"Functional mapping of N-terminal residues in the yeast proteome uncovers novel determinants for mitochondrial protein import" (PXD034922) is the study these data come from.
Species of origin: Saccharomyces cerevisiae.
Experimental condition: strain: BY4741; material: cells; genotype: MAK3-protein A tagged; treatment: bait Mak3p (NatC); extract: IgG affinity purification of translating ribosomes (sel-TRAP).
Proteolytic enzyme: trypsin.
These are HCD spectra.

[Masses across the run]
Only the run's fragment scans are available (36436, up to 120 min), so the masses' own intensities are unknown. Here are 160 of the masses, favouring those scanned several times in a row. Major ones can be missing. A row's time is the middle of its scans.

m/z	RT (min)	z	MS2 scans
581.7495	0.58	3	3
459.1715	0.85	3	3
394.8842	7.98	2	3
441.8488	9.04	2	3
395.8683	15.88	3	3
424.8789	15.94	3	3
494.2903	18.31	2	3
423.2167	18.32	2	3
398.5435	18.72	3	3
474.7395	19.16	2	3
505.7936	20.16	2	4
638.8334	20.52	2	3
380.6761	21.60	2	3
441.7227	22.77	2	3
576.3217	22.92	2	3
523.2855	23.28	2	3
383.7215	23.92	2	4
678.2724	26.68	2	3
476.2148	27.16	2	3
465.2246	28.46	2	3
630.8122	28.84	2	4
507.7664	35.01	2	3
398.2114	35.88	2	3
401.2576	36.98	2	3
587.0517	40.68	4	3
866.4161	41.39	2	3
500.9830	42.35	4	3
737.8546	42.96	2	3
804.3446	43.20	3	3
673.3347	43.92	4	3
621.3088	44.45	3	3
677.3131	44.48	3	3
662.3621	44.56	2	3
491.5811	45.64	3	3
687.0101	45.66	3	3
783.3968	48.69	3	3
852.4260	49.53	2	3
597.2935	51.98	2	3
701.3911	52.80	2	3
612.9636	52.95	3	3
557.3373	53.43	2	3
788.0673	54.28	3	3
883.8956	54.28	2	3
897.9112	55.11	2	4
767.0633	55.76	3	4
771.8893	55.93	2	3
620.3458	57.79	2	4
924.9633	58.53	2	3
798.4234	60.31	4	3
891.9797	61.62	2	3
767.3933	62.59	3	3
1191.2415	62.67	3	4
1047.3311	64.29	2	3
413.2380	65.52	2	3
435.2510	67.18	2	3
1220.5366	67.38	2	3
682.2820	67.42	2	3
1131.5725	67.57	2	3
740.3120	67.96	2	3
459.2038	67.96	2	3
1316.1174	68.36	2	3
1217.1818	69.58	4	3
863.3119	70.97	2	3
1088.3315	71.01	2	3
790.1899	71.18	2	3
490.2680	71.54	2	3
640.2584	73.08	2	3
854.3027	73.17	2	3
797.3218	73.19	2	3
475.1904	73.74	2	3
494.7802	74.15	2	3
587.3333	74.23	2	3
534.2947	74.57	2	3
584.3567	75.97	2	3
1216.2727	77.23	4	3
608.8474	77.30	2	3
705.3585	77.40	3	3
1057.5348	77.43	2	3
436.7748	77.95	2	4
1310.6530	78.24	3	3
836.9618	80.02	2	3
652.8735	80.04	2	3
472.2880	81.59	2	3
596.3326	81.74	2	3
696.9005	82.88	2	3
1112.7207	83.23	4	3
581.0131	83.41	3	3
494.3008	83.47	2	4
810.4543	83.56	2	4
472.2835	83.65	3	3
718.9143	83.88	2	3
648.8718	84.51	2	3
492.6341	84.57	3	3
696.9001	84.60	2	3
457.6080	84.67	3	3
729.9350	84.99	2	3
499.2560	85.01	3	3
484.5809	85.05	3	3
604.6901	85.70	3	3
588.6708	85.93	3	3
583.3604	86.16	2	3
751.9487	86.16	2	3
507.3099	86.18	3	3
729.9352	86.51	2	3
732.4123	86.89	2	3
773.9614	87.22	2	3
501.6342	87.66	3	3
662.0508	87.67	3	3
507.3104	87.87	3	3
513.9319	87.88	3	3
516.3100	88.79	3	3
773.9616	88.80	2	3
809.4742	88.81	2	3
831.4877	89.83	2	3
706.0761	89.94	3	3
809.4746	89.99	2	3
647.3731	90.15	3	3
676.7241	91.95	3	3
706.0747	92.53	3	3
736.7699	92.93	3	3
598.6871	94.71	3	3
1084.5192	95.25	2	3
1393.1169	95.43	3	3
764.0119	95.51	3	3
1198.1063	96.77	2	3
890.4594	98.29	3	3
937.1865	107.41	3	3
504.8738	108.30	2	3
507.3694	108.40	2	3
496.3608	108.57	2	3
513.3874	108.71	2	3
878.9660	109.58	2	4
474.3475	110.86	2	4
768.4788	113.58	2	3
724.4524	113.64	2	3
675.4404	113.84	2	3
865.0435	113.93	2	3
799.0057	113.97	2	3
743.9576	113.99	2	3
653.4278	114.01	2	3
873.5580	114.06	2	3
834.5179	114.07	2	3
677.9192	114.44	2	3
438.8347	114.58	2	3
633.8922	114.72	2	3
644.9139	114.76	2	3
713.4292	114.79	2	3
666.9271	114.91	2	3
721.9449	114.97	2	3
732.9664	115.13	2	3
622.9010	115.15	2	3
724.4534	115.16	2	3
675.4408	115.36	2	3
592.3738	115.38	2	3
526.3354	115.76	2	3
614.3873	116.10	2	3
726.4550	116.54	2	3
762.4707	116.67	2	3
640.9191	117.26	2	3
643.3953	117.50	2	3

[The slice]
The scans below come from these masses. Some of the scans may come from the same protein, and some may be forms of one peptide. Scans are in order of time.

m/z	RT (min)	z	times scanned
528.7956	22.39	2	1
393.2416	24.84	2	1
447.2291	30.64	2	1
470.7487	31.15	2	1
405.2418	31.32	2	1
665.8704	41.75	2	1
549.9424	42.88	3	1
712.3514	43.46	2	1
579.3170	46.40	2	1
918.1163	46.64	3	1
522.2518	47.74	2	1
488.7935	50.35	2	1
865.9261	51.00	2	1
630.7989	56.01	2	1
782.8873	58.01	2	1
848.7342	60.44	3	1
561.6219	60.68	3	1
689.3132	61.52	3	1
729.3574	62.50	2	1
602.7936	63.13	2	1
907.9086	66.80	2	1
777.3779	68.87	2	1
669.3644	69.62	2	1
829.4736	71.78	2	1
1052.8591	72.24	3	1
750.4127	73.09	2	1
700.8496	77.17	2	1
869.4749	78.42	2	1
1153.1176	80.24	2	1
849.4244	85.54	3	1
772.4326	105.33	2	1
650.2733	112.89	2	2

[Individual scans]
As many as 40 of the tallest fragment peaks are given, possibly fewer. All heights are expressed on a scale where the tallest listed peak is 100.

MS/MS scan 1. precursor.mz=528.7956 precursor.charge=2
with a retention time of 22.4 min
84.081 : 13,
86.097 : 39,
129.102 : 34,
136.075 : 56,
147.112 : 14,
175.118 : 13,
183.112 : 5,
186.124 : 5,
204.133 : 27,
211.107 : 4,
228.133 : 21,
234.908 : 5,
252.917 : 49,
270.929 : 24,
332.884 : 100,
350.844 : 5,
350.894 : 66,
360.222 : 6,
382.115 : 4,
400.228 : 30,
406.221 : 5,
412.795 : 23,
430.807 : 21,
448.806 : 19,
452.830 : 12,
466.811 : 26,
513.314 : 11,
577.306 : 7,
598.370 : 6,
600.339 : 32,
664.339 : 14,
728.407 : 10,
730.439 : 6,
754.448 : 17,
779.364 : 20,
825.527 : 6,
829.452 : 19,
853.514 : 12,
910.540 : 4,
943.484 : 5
Fragment ions: 175.118 = y1, 400.228 = y3, 513.314 = y4, 600.339 = y5, 728.407 = y6, 829.452 = y7, 943.484 = y8, 228.133 = b2, 406.221 = y7-H2O++, 211.107 = b2-NH3, 86.097 = Imm-L/I
Proposed peptide: LNTQSLPQR, probability 0.99
Source protein: Serine/threonine-protein kinase AKL1 (AKL1, P38080)

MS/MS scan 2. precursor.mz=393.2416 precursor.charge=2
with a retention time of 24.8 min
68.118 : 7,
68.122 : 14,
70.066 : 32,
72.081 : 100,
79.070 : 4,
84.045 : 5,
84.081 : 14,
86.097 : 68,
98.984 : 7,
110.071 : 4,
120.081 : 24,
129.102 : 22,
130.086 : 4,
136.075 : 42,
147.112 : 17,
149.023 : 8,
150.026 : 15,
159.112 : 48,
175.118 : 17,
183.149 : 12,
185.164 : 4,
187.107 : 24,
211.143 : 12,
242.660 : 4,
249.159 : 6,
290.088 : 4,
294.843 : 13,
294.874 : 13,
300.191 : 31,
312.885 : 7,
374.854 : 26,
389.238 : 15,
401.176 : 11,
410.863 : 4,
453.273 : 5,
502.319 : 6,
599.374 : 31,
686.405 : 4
Fragment ions: 147.112 = y1, 389.238 = y3, 502.319 = y4, 599.374 = y5, 300.191 = y5++, 686.405 = y6, 187.107 = b2, 129.102 = y1-H2O, 130.086 = y1-NH3, 242.660 = y4-H2O++, 159.112 = a2, 183.149 = PL-CO internal, 211.143 = PL internal, 453.273 = PLLE internal, 70.066 = Imm-P, 72.081 = Imm-V, 84.045 = Imm-E-H2O, 84.081 = Imm-K-NH3, 86.097 = Imm-L/I
Proposed peptide: VSPLLEK, probability 0.99
Source protein: N-terminal acetyltransferase A complex subunit NAT1 (NAT1, P12945)

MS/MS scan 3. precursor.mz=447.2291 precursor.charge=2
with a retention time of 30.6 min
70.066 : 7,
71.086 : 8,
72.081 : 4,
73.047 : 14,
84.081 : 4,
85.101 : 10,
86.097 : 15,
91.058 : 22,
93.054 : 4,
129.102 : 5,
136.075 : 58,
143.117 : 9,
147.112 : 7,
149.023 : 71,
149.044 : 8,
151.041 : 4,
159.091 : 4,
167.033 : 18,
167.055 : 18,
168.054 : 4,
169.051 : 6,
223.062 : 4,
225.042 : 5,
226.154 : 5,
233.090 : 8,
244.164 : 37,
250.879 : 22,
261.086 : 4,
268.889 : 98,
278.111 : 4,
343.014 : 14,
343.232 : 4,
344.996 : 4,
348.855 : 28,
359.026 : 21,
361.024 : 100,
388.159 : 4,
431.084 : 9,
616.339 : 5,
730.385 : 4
Fragment ions: 147.112 = y1, 244.164 = y2, 343.232 = y3, 616.339 = y5, 730.385 = y6, 278.111 = b2, 129.102 = y1-H2O, 226.154 = y2-H2O, 261.086 = b2-NH3, 388.159 = NSW internal, 70.066 = Imm-P, 72.081 = Imm-V, 84.081 = Imm-K-NH3, 136.075 = Imm-Y, 159.091 = Imm-W
Proposed peptide: YNSWVPK, probability 0.99
Source protein: [NU+] prion formation protein 1 (NEW1, Q08972)

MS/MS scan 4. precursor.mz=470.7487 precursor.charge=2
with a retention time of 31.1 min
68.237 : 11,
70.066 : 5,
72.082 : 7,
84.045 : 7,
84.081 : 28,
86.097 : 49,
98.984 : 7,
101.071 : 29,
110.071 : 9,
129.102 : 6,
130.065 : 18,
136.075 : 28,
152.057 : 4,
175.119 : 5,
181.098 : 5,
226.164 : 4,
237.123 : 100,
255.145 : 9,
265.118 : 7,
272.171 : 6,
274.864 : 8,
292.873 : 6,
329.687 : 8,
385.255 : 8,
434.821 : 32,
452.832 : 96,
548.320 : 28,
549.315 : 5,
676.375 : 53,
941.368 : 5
Fragment ions: 175.119 = y1, 272.171 = y2, 385.255 = y3, 548.320 = y4, 676.375 = y5, 265.118 = b2, 255.145 = y2-NH3, 237.123 = a2, 70.066 = Imm-P, 84.045 = Imm-Q-NH3, 86.097 = Imm-L/I, 101.071 = Imm-Q, 136.075 = Imm-Y
Proposed peptide: TYQYLPR, probability 0.99
Source protein: DNA primase large subunit (PRI2, P20457)

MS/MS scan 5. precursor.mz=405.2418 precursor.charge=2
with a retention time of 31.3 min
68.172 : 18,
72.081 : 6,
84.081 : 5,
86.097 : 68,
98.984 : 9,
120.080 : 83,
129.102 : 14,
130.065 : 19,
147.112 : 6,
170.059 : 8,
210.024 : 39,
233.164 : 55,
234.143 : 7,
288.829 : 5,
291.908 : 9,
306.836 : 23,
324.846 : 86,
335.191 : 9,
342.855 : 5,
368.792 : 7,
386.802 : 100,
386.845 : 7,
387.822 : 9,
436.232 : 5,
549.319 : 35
Fragment ions: 147.112 = y1, 234.143 = y2, 335.191 = y3, 436.232 = y4, 549.319 = y5, 129.102 = y1-H2O, 233.164 = a2, 84.081 = Imm-K-NH3, 86.097 = Imm-L/I, 120.080 = Imm-F
Proposed peptide: FILTTSK, probability 0.99
Source protein: Periodic tryptophan protein 2 (PWP2, P25635)

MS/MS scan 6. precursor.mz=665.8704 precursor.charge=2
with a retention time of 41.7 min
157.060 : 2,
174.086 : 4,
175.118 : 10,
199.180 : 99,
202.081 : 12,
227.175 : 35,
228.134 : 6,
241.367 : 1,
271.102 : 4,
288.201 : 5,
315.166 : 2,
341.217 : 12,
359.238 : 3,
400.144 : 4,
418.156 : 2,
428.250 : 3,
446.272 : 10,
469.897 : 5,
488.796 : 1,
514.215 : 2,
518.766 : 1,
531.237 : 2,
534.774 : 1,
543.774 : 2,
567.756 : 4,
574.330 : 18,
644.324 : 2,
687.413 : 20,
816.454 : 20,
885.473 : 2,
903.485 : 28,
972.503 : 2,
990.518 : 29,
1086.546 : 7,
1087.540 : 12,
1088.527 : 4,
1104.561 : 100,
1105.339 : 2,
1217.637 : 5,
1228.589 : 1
Fragment ions: 175.118 = y1, 903.485 = y8, 990.518 = y9, 1104.561 = y10, 1217.637 = y11, 227.175 = b2, 341.217 = b3, 428.250 = b4, 885.473 = y8-H2O, 972.503 = y9-H2O, 1086.546 = y10-H2O, 1087.540 = y10-NH3, 543.774 = y10-H2O++, 199.180 = a2, 174.086 = NS-CO internal, 202.081 = NS internal, 228.134 = LN internal, 315.166 = LNS internal
Proposed peptide: LLNSIIQGSTER, probability 0.50; alternatively LLNISIQGSTER, probability 0.25

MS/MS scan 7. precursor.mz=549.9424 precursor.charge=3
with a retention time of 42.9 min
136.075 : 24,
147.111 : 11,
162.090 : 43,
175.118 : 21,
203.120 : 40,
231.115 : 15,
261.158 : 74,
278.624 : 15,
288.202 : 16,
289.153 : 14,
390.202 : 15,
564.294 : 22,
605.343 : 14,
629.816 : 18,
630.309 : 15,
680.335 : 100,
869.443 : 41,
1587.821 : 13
Fragment ions: -
Proposed peptide: unidentified

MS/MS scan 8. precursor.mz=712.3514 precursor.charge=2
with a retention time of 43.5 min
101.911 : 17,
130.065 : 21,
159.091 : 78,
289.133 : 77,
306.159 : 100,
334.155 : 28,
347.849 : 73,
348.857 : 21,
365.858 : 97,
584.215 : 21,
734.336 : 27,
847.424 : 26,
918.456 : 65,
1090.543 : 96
Fragment ions: 734.336 = y7, 847.424 = y8, 1090.543 = y11, 334.155 = b2, 918.456 = b8, 306.159 = a2, 159.091 = Imm-W
Proposed peptide: WFTAALNNGSTNK, probability 0.90
Source protein: N-terminal acetyltransferase A complex subunit NAT1 (NAT1, P12945)

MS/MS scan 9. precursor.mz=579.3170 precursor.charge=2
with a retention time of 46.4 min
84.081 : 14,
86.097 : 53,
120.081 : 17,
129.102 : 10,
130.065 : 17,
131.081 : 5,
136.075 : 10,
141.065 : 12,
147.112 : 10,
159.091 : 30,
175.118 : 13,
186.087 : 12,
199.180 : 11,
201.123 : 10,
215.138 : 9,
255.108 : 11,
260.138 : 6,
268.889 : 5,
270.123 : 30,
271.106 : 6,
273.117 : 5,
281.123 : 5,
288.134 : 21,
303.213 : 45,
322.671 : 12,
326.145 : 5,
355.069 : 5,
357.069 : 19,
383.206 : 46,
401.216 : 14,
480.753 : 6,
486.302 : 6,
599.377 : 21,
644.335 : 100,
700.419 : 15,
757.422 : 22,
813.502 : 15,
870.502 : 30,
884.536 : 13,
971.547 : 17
Fragment ions: 175.118 = y1, 303.213 = y2, 644.335 = y5, 322.671 = y5++, 757.422 = y6, 870.502 = y7, 971.547 = y8, 288.134 = b2, 401.216 = b3, 270.123 = b2-H2O, 383.206 = b3-H2O, 260.138 = a2, 215.138 = TL internal, 84.081 = Imm-K-NH3, 86.097 = Imm-L/I, 159.091 = Imm-W
Proposed peptide: WTLIPEDKR, probability 0.99
Source protein: Large ribosomal subunit protein uL15 (RPL28, P02406)

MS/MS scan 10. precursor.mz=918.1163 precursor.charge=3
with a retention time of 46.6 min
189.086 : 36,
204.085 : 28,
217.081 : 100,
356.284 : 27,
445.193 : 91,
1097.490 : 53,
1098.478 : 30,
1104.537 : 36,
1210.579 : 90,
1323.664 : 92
Fragment ions: 1097.490 = y10, 1210.579 = y11, 1323.664 = y12, 217.081 = b2, 445.193 = b4, 189.086 = a2
Proposed peptide: SELDVGNTNAANQIILSSSSSEEEKK selected as M+2, probability 0.20; alternatively SELDVGN[+0.9840]TNAANQIILSSSSSEEEKK selected as M+1, probability 0.15; alternatively SELDVGNTNAAN[+0.9840]QIILSSSSSEEEKK selected as M+1, probability 0.10; alternatively SELDVGNTN[+0.9840]AANQIILSSSSSEEEKK selected as M+1, probability 0.10
Source protein: DNA primase large subunit (PRI2, P20457), if the peptide is right

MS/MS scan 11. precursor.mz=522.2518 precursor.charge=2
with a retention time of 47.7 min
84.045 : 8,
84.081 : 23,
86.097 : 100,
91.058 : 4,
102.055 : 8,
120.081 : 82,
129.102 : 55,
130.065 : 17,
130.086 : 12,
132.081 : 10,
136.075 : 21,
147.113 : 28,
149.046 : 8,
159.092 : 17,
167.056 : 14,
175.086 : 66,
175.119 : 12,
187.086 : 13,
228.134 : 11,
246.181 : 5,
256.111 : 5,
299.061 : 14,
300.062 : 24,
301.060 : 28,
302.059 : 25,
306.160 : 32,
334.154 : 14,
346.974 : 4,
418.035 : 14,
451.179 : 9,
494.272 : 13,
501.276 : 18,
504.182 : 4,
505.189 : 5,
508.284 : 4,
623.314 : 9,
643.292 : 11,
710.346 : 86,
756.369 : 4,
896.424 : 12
Fragment ions: 175.119 = y1, 494.272 = y4, 623.314 = y5, 710.346 = y6, 896.424 = y7, 334.154 = b2, 306.160 = a2, 84.045 = Imm-E-H2O, 102.055 = Imm-E, 120.081 = Imm-F, 159.092 = Imm-W
Proposed peptide: FWSEAFTR, probability 0.99
Source protein: DNA primase large subunit (PRI2, P20457)

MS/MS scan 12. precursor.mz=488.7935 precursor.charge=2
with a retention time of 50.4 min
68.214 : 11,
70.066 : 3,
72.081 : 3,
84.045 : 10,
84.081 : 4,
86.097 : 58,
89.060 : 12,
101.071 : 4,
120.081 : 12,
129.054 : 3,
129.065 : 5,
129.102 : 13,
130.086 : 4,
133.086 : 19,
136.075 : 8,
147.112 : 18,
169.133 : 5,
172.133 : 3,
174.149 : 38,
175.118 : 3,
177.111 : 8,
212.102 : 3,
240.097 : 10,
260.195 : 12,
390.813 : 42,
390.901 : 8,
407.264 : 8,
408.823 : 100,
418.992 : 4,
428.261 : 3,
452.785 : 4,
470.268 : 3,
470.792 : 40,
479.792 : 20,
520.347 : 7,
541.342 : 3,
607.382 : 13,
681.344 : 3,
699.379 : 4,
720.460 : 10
Fragment ions: 147.112 = y1, 260.195 = y2, 407.264 = y3, 520.347 = y4, 607.382 = y5, 720.460 = y6, 129.102 = y1-H2O, 130.086 = y1-NH3, 240.097 = b2-NH3, 699.379 = b6-H2O, 101.071 = a1, 479.792 = prec-H2O++, 84.045 = Imm-Q-NH3, 84.081 = Imm-K-NH3, 86.097 = Imm-L/I, 120.081 = Imm-F
Proposed peptide: QQLSLFLK, probability 0.99
Source protein: DNA primase large subunit (PRI2, P20457)

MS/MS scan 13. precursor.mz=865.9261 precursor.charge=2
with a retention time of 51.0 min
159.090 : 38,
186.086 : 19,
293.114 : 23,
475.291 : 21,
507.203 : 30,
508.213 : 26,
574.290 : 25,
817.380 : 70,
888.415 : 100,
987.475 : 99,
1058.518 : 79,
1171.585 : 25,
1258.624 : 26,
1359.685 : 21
Fragment ions: 574.290 = y5, 817.380 = y7, 888.415 = y8, 987.475 = y9, 1058.518 = y10, 1171.585 = y11, 1258.624 = y12, 1359.685 = y13, 186.086 = b2, 159.090 = Imm-W
Proposed peptide: ANWTSLAVAQDVNGER, probability 0.99
Source protein: N-terminal acetyltransferase A complex subunit NAT1 (NAT1, P12945)

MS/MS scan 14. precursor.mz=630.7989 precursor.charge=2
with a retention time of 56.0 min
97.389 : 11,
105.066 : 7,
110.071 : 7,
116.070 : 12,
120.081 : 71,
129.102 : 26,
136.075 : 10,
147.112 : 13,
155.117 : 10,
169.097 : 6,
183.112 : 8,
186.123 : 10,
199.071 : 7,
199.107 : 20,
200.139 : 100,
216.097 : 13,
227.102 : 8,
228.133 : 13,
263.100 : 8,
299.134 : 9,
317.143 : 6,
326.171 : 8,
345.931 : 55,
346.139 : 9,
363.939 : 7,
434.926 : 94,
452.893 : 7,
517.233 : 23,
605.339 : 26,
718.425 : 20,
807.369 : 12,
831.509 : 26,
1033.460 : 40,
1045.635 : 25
Fragment ions: 147.112 = y1, 807.369 = y6, 1033.460 = y8, 517.233 = y8++, 228.133 = b2, 129.102 = y1-H2O, 346.139 = y5-NH3++, 200.139 = a2, 326.171 = PEV internal
Proposed peptide: NIPEVDEWMK, probability 0.90
Source protein: Mediator of RNA polymerase II transcription subunit 8 (MED8, P38304)

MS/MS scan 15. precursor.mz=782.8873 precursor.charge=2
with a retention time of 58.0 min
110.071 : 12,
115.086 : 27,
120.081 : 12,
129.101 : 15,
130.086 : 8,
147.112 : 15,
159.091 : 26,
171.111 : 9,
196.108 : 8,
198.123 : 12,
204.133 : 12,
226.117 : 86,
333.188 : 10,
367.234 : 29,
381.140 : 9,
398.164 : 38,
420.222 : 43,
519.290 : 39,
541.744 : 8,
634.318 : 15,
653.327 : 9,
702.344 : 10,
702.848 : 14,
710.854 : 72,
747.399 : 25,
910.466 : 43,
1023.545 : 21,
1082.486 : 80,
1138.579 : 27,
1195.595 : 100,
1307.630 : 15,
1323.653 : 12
Fragment ions: 147.112 = y1, 333.188 = y2, 420.222 = y3, 519.290 = y4, 634.318 = y5, 747.399 = y6, 910.466 = y7, 1023.545 = y8, 1138.579 = y9, 1195.595 = y10, 1323.653 = y11, 710.854 = y12++, 129.101 = y1-H2O, 130.086 = y1-NH3, 653.327 = y11-H2O++, 702.344 = y12-NH3++, 198.123 = PQ-CO internal, 226.117 = PQ internal, 398.164 = PQGD internal, 159.091 = Imm-W, 702.848 = y12-NH3++ isotope
Proposed peptide: GSPQGDIYLDVSWK, probability 0.99
Source protein: Tricalbin-3 (TCB3, Q03640)

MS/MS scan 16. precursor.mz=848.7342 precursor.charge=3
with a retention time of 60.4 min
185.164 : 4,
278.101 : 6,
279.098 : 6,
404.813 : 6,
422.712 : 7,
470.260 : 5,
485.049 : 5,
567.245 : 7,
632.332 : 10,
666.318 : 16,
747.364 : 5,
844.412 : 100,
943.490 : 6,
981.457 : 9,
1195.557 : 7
Fragment ions: 632.332 = y5, 747.364 = y6, 844.412 = y7, 422.712 = y7++, 943.490 = y8, 567.245 = b5, 666.318 = b6, 981.457 = b9, 1195.557 = b11, 279.098 = DY internal
Proposed peptide: DSHNLVSLDVDYDQVPDEIQSR, probability 0.90
Source protein: HMG2-induced ER-remodeling protein 1 (HER1, Q12276)

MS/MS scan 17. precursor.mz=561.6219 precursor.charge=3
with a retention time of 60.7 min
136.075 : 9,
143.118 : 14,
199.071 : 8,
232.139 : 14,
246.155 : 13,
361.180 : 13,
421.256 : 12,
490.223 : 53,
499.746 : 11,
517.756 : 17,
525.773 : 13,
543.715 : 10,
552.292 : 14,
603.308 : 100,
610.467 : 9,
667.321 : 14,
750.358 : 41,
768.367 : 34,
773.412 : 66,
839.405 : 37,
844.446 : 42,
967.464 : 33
Fragment ions: 232.139 = y2, 361.180 = y3, 490.223 = y4, 603.308 = y5, 773.412 = y7, 844.446 = y8, 421.256 = b4, 552.292 = b5, 667.321 = b6, 768.367 = b7, 839.405 = b8, 967.464 = b10, 750.358 = b7-H2O
Proposed peptide: HLGLMDTAAGILEEGR, probability 0.99
Source protein: N-terminal acetyltransferase A complex subunit NAT1 (NAT1, P12945)

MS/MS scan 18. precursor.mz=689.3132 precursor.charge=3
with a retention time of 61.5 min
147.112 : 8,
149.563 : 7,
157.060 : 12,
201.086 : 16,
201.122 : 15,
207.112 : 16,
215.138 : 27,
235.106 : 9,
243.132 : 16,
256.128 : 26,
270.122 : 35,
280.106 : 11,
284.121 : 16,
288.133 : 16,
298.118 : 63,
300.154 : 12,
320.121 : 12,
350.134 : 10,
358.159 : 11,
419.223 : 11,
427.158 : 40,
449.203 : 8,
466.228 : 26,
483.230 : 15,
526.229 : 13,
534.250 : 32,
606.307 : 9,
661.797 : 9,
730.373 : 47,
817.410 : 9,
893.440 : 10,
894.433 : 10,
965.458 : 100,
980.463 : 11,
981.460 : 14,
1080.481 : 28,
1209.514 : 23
Fragment ions: 147.112 = y1, 606.307 = y5, 965.458 = y8, 483.230 = y8++, 1080.481 = y9, 1209.514 = y10, 298.118 = b2-H2O, 427.158 = b3-H2O, 526.229 = b4-H2O, 288.133 = a2, 201.086 = AE internal, 215.138 = EI-CO internal, 243.132 = EI internal, 300.154 = EVA internal, 350.134 = FDS internal, 358.159 = IED internal
Proposed peptide: EWEVAEIEDPFDSDEKK, probability 0.90
Source protein: Tricalbin-3 (TCB3, Q03640)

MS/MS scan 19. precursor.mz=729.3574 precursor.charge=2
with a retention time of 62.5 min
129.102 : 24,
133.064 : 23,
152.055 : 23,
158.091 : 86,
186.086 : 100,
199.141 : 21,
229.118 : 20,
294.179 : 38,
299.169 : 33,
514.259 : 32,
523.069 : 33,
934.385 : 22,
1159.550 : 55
Fragment ions: 294.179 = y2, 514.259 = y4, 186.086 = b2, 299.169 = b3, 129.102 = y1-H2O, 158.091 = a2, 199.141 = VV internal, 229.118 = LD internal
Proposed peptide: NALDNMSVVGYFK, probability 0.90
Source protein: Replication factor C subunit 1 (RFC1, P38630)

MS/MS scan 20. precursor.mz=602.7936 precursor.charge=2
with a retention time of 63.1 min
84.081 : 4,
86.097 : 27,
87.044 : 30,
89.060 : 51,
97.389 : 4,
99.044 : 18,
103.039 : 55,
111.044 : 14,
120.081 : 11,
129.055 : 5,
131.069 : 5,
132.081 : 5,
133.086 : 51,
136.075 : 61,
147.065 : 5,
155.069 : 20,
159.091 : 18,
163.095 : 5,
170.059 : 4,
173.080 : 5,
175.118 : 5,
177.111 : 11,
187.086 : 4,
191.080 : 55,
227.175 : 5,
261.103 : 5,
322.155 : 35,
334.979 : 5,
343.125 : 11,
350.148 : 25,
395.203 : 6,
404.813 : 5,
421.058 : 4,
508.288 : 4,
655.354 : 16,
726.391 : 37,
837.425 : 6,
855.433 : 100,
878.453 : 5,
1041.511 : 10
Fragment ions: 175.118 = y1, 395.203 = y3, 508.288 = y4, 655.354 = y5, 726.391 = y6, 855.433 = y7, 1041.511 = y8, 350.148 = b2, 837.425 = y7-H2O, 322.155 = a2, 86.097 = Imm-L/I, 120.081 = Imm-F, 136.075 = Imm-Y, 159.091 = Imm-W
Proposed peptide: YWEAFLGYR, probability 0.99
Source protein: N-terminal acetyltransferase A complex subunit NAT1 (NAT1, P12945)

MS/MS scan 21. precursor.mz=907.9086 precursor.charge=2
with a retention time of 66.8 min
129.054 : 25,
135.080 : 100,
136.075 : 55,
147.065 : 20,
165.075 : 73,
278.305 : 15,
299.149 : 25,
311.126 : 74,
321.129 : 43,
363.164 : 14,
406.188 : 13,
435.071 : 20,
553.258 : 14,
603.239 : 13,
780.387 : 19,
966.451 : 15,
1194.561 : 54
Fragment ions: 406.188 = y4, 553.258 = y5, 780.387 = y7, 966.451 = y8, 1194.561 = y10, 363.164 = b3, 603.239 = b5-H2O, 136.075 = Imm-Y
Proposed peptide: QAYEEPMWLNFN[+0.9840]GSK, probability 0.80
Source protein: Tricalbin-3 (TCB3, Q03640), if the peptide is right

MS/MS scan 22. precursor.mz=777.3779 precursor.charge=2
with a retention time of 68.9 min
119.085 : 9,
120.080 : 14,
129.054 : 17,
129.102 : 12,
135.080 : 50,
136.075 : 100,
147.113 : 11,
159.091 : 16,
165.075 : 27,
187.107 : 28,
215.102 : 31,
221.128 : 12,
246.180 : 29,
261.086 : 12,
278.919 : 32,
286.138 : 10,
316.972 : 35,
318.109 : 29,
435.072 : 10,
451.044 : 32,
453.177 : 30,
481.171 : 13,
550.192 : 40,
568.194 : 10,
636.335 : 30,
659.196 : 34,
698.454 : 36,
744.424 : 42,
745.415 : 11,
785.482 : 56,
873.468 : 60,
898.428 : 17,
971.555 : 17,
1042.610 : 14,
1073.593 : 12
Fragment ions: 147.113 = y1, 246.180 = y2, 744.424 = y7, 873.468 = y8, 1073.593 = y10, 261.086 = b2, 318.109 = b3, 481.171 = b4, 129.102 = y1-H2O, 550.192 = b5-H2O, 453.177 = a4, 136.075 = Imm-Y
Proposed peptide: YN[-17.0265]GYSIEGNVLDVK, probability 0.70
Source protein: Serine/arginine (SR)-type shuttling mRNA binding protein HRB1 (HRB1, P38922), if the peptide is right

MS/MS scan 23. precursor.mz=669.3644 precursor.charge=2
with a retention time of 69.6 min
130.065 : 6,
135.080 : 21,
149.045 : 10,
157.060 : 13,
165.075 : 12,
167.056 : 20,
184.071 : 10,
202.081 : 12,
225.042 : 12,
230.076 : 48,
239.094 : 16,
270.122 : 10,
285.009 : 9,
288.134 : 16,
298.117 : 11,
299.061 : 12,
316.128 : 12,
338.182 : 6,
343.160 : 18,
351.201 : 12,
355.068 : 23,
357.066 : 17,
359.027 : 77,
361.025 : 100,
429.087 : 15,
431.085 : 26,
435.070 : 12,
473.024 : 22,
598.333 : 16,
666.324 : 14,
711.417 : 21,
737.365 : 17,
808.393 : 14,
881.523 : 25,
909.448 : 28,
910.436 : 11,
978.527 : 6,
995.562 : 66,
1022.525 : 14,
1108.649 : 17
Fragment ions: 338.182 = y2, 598.333 = y4, 711.417 = y5, 881.523 = y7, 995.562 = y8, 1108.649 = y9, 230.076 = b2, 343.160 = b3, 202.081 = a2
Proposed peptide: NDINGLLFLYR, probability 0.99
Source protein: N-terminal acetyltransferase A complex subunit NAT1 (NAT1, P12945)

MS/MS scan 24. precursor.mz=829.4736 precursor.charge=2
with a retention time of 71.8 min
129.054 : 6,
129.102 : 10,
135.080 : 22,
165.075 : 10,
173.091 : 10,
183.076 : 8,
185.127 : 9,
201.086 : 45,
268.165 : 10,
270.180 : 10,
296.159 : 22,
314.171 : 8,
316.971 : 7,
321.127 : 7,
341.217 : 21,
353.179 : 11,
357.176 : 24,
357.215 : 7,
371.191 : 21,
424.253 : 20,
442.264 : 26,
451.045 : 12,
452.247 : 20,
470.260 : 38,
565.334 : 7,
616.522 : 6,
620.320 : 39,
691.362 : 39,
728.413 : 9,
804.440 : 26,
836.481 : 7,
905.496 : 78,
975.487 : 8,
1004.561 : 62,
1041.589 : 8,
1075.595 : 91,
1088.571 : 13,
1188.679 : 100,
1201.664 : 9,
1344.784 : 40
Fragment ions: 620.320 = y6, 691.362 = y7, 804.440 = y8, 905.496 = y9, 1004.561 = y10, 1075.595 = y11, 1188.679 = y12, 1344.784 = y14, 201.086 = b2, 314.171 = b3, 371.191 = b4, 470.260 = b5, 129.102 = y1-H2O, 183.076 = b2-H2O, 296.159 = b3-H2O, 353.179 = b4-H2O, 452.247 = b5-H2O, 565.334 = b6-H2O, 836.481 = b9-H2O, 173.091 = a2, 442.264 = a5, 185.127 = AI internal, 270.180 = IGV internal, 341.217 = AIGV internal
Proposed peptide: EAIGVLAVTIASADSLK, probability 0.99
Source protein: Tricalbin-3 (TCB3, Q03640)

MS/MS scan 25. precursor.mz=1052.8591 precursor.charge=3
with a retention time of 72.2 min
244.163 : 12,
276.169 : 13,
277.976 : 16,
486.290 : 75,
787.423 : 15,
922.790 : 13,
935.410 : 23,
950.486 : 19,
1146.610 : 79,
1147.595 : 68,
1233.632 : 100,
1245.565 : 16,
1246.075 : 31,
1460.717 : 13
Fragment ions: 486.290 = y4, 787.423 = y7, 950.486 = y8, 1146.610 = y10, 1233.632 = y11, 276.169 = FK internal
Proposed peptide: VFKPVDITMMENYQNISPVYSVDPLEK, probability 0.60
Source protein: Pre-mRNA-splicing factor 8 (PRP8, P33334), if the peptide is right

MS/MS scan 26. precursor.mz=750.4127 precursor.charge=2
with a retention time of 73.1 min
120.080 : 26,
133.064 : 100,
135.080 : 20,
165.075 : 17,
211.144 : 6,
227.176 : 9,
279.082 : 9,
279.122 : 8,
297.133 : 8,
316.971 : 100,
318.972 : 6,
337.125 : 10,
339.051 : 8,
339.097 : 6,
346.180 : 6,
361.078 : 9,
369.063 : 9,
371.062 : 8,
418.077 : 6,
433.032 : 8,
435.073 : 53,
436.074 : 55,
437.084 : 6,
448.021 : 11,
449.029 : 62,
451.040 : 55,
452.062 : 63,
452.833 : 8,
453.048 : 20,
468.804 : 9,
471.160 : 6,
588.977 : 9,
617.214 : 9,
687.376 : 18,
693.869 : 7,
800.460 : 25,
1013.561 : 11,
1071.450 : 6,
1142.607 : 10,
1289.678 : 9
Fragment ions: 346.180 = y3, 687.376 = y6, 800.460 = y7, 1013.561 = y9, 1142.607 = y10, 1289.678 = y11, 693.869 = y12++, 211.144 = b2, 120.080 = Imm-F
Proposed peptide: LPFENVIELVGNR, probability 0.90
Source protein: DNA primase large subunit (PRI2, P20457)

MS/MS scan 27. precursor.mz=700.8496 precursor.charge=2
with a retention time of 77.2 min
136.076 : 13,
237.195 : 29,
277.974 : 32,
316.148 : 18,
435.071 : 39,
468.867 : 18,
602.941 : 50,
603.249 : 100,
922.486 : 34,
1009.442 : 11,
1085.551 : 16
Fragment ions: 922.486 = y8, 1085.551 = y9, 316.148 = b3, 136.076 = Imm-Y
Proposed peptide: SDLYDLFETIGK, probability 0.60
Source protein: Serine/arginine (SR)-type shuttling mRNA binding protein HRB1 (HRB1, P38922), if the peptide is right

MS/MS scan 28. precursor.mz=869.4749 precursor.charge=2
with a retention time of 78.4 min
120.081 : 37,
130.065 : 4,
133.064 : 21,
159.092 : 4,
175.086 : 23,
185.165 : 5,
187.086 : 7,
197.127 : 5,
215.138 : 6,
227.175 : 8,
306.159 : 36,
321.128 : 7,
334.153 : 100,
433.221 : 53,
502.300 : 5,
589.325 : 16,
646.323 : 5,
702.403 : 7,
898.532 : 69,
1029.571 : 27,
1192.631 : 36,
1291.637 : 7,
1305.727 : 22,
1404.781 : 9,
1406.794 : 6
Fragment ions: 502.300 = y4, 589.325 = y5, 702.403 = y6, 898.532 = y8, 1029.571 = y9, 1192.631 = y10, 1305.727 = y11, 1404.781 = y12, 334.153 = b2, 433.221 = b3, 306.159 = a2, 197.127 = PV internal, 120.081 = Imm-F, 159.092 = Imm-W
Proposed peptide: FWVIYMPVLSQQVK, probability 0.99
Source protein: Tricalbin-3 (TCB3, Q03640)

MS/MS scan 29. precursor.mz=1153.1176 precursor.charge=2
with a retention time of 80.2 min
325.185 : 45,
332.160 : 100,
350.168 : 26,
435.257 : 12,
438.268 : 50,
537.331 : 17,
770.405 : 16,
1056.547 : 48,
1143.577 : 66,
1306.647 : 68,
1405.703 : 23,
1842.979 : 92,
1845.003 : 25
Fragment ions: 1056.547 = y9, 1143.577 = y10, 1306.647 = y11, 1405.703 = y12, 1842.979 = y16, 350.168 = b3, 332.160 = b3-H2O, 770.405 = b7-NH3, 325.185 = PIN internal, 438.268 = IPIN internal, 537.331 = PINLV internal
Proposed peptide: TTFIPINLVYSPEELVNVEK, probability 0.90
Source protein: Tricalbin-3 (TCB3, Q03640)

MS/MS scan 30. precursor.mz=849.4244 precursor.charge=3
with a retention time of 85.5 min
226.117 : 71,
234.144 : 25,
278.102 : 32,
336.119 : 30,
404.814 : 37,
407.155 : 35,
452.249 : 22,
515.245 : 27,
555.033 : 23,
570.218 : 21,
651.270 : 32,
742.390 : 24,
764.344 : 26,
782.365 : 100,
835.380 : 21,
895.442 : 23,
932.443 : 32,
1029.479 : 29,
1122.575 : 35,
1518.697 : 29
Fragment ions: 234.144 = y2, 452.249 = y4, 782.365 = y7, 895.442 = y8, 1122.575 = y10, 336.119 = b3, 407.155 = b4, 570.218 = b5, 226.117 = PQ internal, 742.390 = PQFQQL internal
Proposed peptide: DGYAYLPQFQQLNLLSNEFASK, probability 0.90
Source protein: DNA primase large subunit (PRI2, P20457)

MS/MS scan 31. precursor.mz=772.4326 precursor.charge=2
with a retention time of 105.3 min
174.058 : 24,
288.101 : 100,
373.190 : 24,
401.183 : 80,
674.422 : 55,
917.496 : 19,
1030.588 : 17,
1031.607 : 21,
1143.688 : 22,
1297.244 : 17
Fragment ions: 674.422 = y6, 1030.588 = y9, 174.058 = b1, 288.101 = b2, 401.183 = b3, 373.190 = a3
Proposed peptide: [+42.0106]-MNILLQDPFAVLK, probability 0.99
Source protein: COMPASS component SWD1 (SWD1, P39706)

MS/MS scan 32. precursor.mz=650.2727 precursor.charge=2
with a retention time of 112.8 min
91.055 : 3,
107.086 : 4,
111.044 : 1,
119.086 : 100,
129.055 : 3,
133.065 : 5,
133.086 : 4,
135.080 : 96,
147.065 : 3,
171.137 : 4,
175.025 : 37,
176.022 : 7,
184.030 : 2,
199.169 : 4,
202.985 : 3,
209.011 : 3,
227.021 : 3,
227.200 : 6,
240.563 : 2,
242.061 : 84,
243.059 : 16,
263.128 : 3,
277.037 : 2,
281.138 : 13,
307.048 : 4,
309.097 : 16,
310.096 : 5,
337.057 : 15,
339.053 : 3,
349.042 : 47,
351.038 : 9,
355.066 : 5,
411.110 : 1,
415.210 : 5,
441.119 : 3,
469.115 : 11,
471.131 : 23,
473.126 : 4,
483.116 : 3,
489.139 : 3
Fragment ions: -
Proposed peptide: no reliable match

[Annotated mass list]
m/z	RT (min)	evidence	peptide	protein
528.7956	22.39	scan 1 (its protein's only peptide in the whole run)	LNTQSLPQR	AKL1 (rests on one peptide)
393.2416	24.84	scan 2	VSPLLEK	NAT1
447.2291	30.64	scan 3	YNSWVPK	NEW1
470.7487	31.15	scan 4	TYQYLPR	PRI2
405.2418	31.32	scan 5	FILTTSK	PWP2
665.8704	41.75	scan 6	LLNSIIQGSTER (uncertain)	-
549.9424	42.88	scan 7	unassigned	-
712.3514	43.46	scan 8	WFTAALNNGSTNK	NAT1
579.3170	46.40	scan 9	WTLIPEDKR	RPL28
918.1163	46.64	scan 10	SELDVGNTNAANQIILSSSSSEEEKK selected as M+2 (only a guess)	PRI2, if the peptide is right
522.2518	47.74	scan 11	FWSEAFTR	PRI2
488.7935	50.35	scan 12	QQLSLFLK	PRI2
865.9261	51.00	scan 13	ANWTSLAVAQDVNGER	NAT1
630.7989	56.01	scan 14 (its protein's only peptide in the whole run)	NIPEVDEWMK	MED8 (rests on one peptide)
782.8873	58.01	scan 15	GSPQGDIYLDVSWK	TCB3
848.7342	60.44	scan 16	DSHNLVSLDVDYDQVPDEIQSR	HER1
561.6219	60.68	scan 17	HLGLMDTAAGILEEGR	NAT1
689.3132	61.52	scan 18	EWEVAEIEDPFDSDEKK	TCB3
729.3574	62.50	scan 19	NALDNMSVVGYFK	RFC1
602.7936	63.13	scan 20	YWEAFLGYR	NAT1
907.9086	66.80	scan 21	QAYEEPMWLNFN[+0.9840]GSK (uncertain)	TCB3, if the peptide is right
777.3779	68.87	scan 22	YN[-17.0265]GYSIEGNVLDVK (uncertain)	HRB1, if the peptide is right
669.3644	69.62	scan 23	NDINGLLFLYR	NAT1
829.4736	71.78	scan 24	EAIGVLAVTIASADSLK	TCB3
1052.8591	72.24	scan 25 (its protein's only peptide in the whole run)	VFKPVDITMMENYQNISPVYSVDPLEK (uncertain)	PRP8, if the peptide is right (rests on one peptide)
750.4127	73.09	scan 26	LPFENVIELVGNR	PRI2
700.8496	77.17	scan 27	SDLYDLFETIGK (uncertain)	HRB1, if the peptide is right
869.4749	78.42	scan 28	FWVIYMPVLSQQVK	TCB3
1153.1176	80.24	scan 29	TTFIPINLVYSPEELVNVEK	TCB3
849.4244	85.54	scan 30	DGYAYLPQFQQLNLLSNEFASK	PRI2
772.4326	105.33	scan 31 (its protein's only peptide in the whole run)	[+42.0106]-MNILLQDPFAVLK	SWD1 (rests on one peptide)
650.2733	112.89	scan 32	unassigned	-

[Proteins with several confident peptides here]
- Scans 2, 8, 13, 17, 20 and 23: 6 peptides of N-terminal acetyltransferase A complex subunit NAT1 (NAT1, P12945). These scans cover residues 113-125, 151-175, 359-365, 430-445 and 808-818 of its 854 residues.
- Scans 4, 11, 12, 26 and 30: 5 peptides of DNA primase large subunit (PRI2, P20457). These scans cover residues 227-239, 245-266, 274-280, 356-363 and 375-382 of its 528 residues. Scan 10 may belong here too.
- Scans 15, 18, 24, 28 and 29: 5 peptides of Tricalbin-3 (TCB3, Q03640). These scans cover residues 286-299, 488-504, 766-779, 927-946 and 975-991 of its 1545 residues. Scan 21 may belong here too.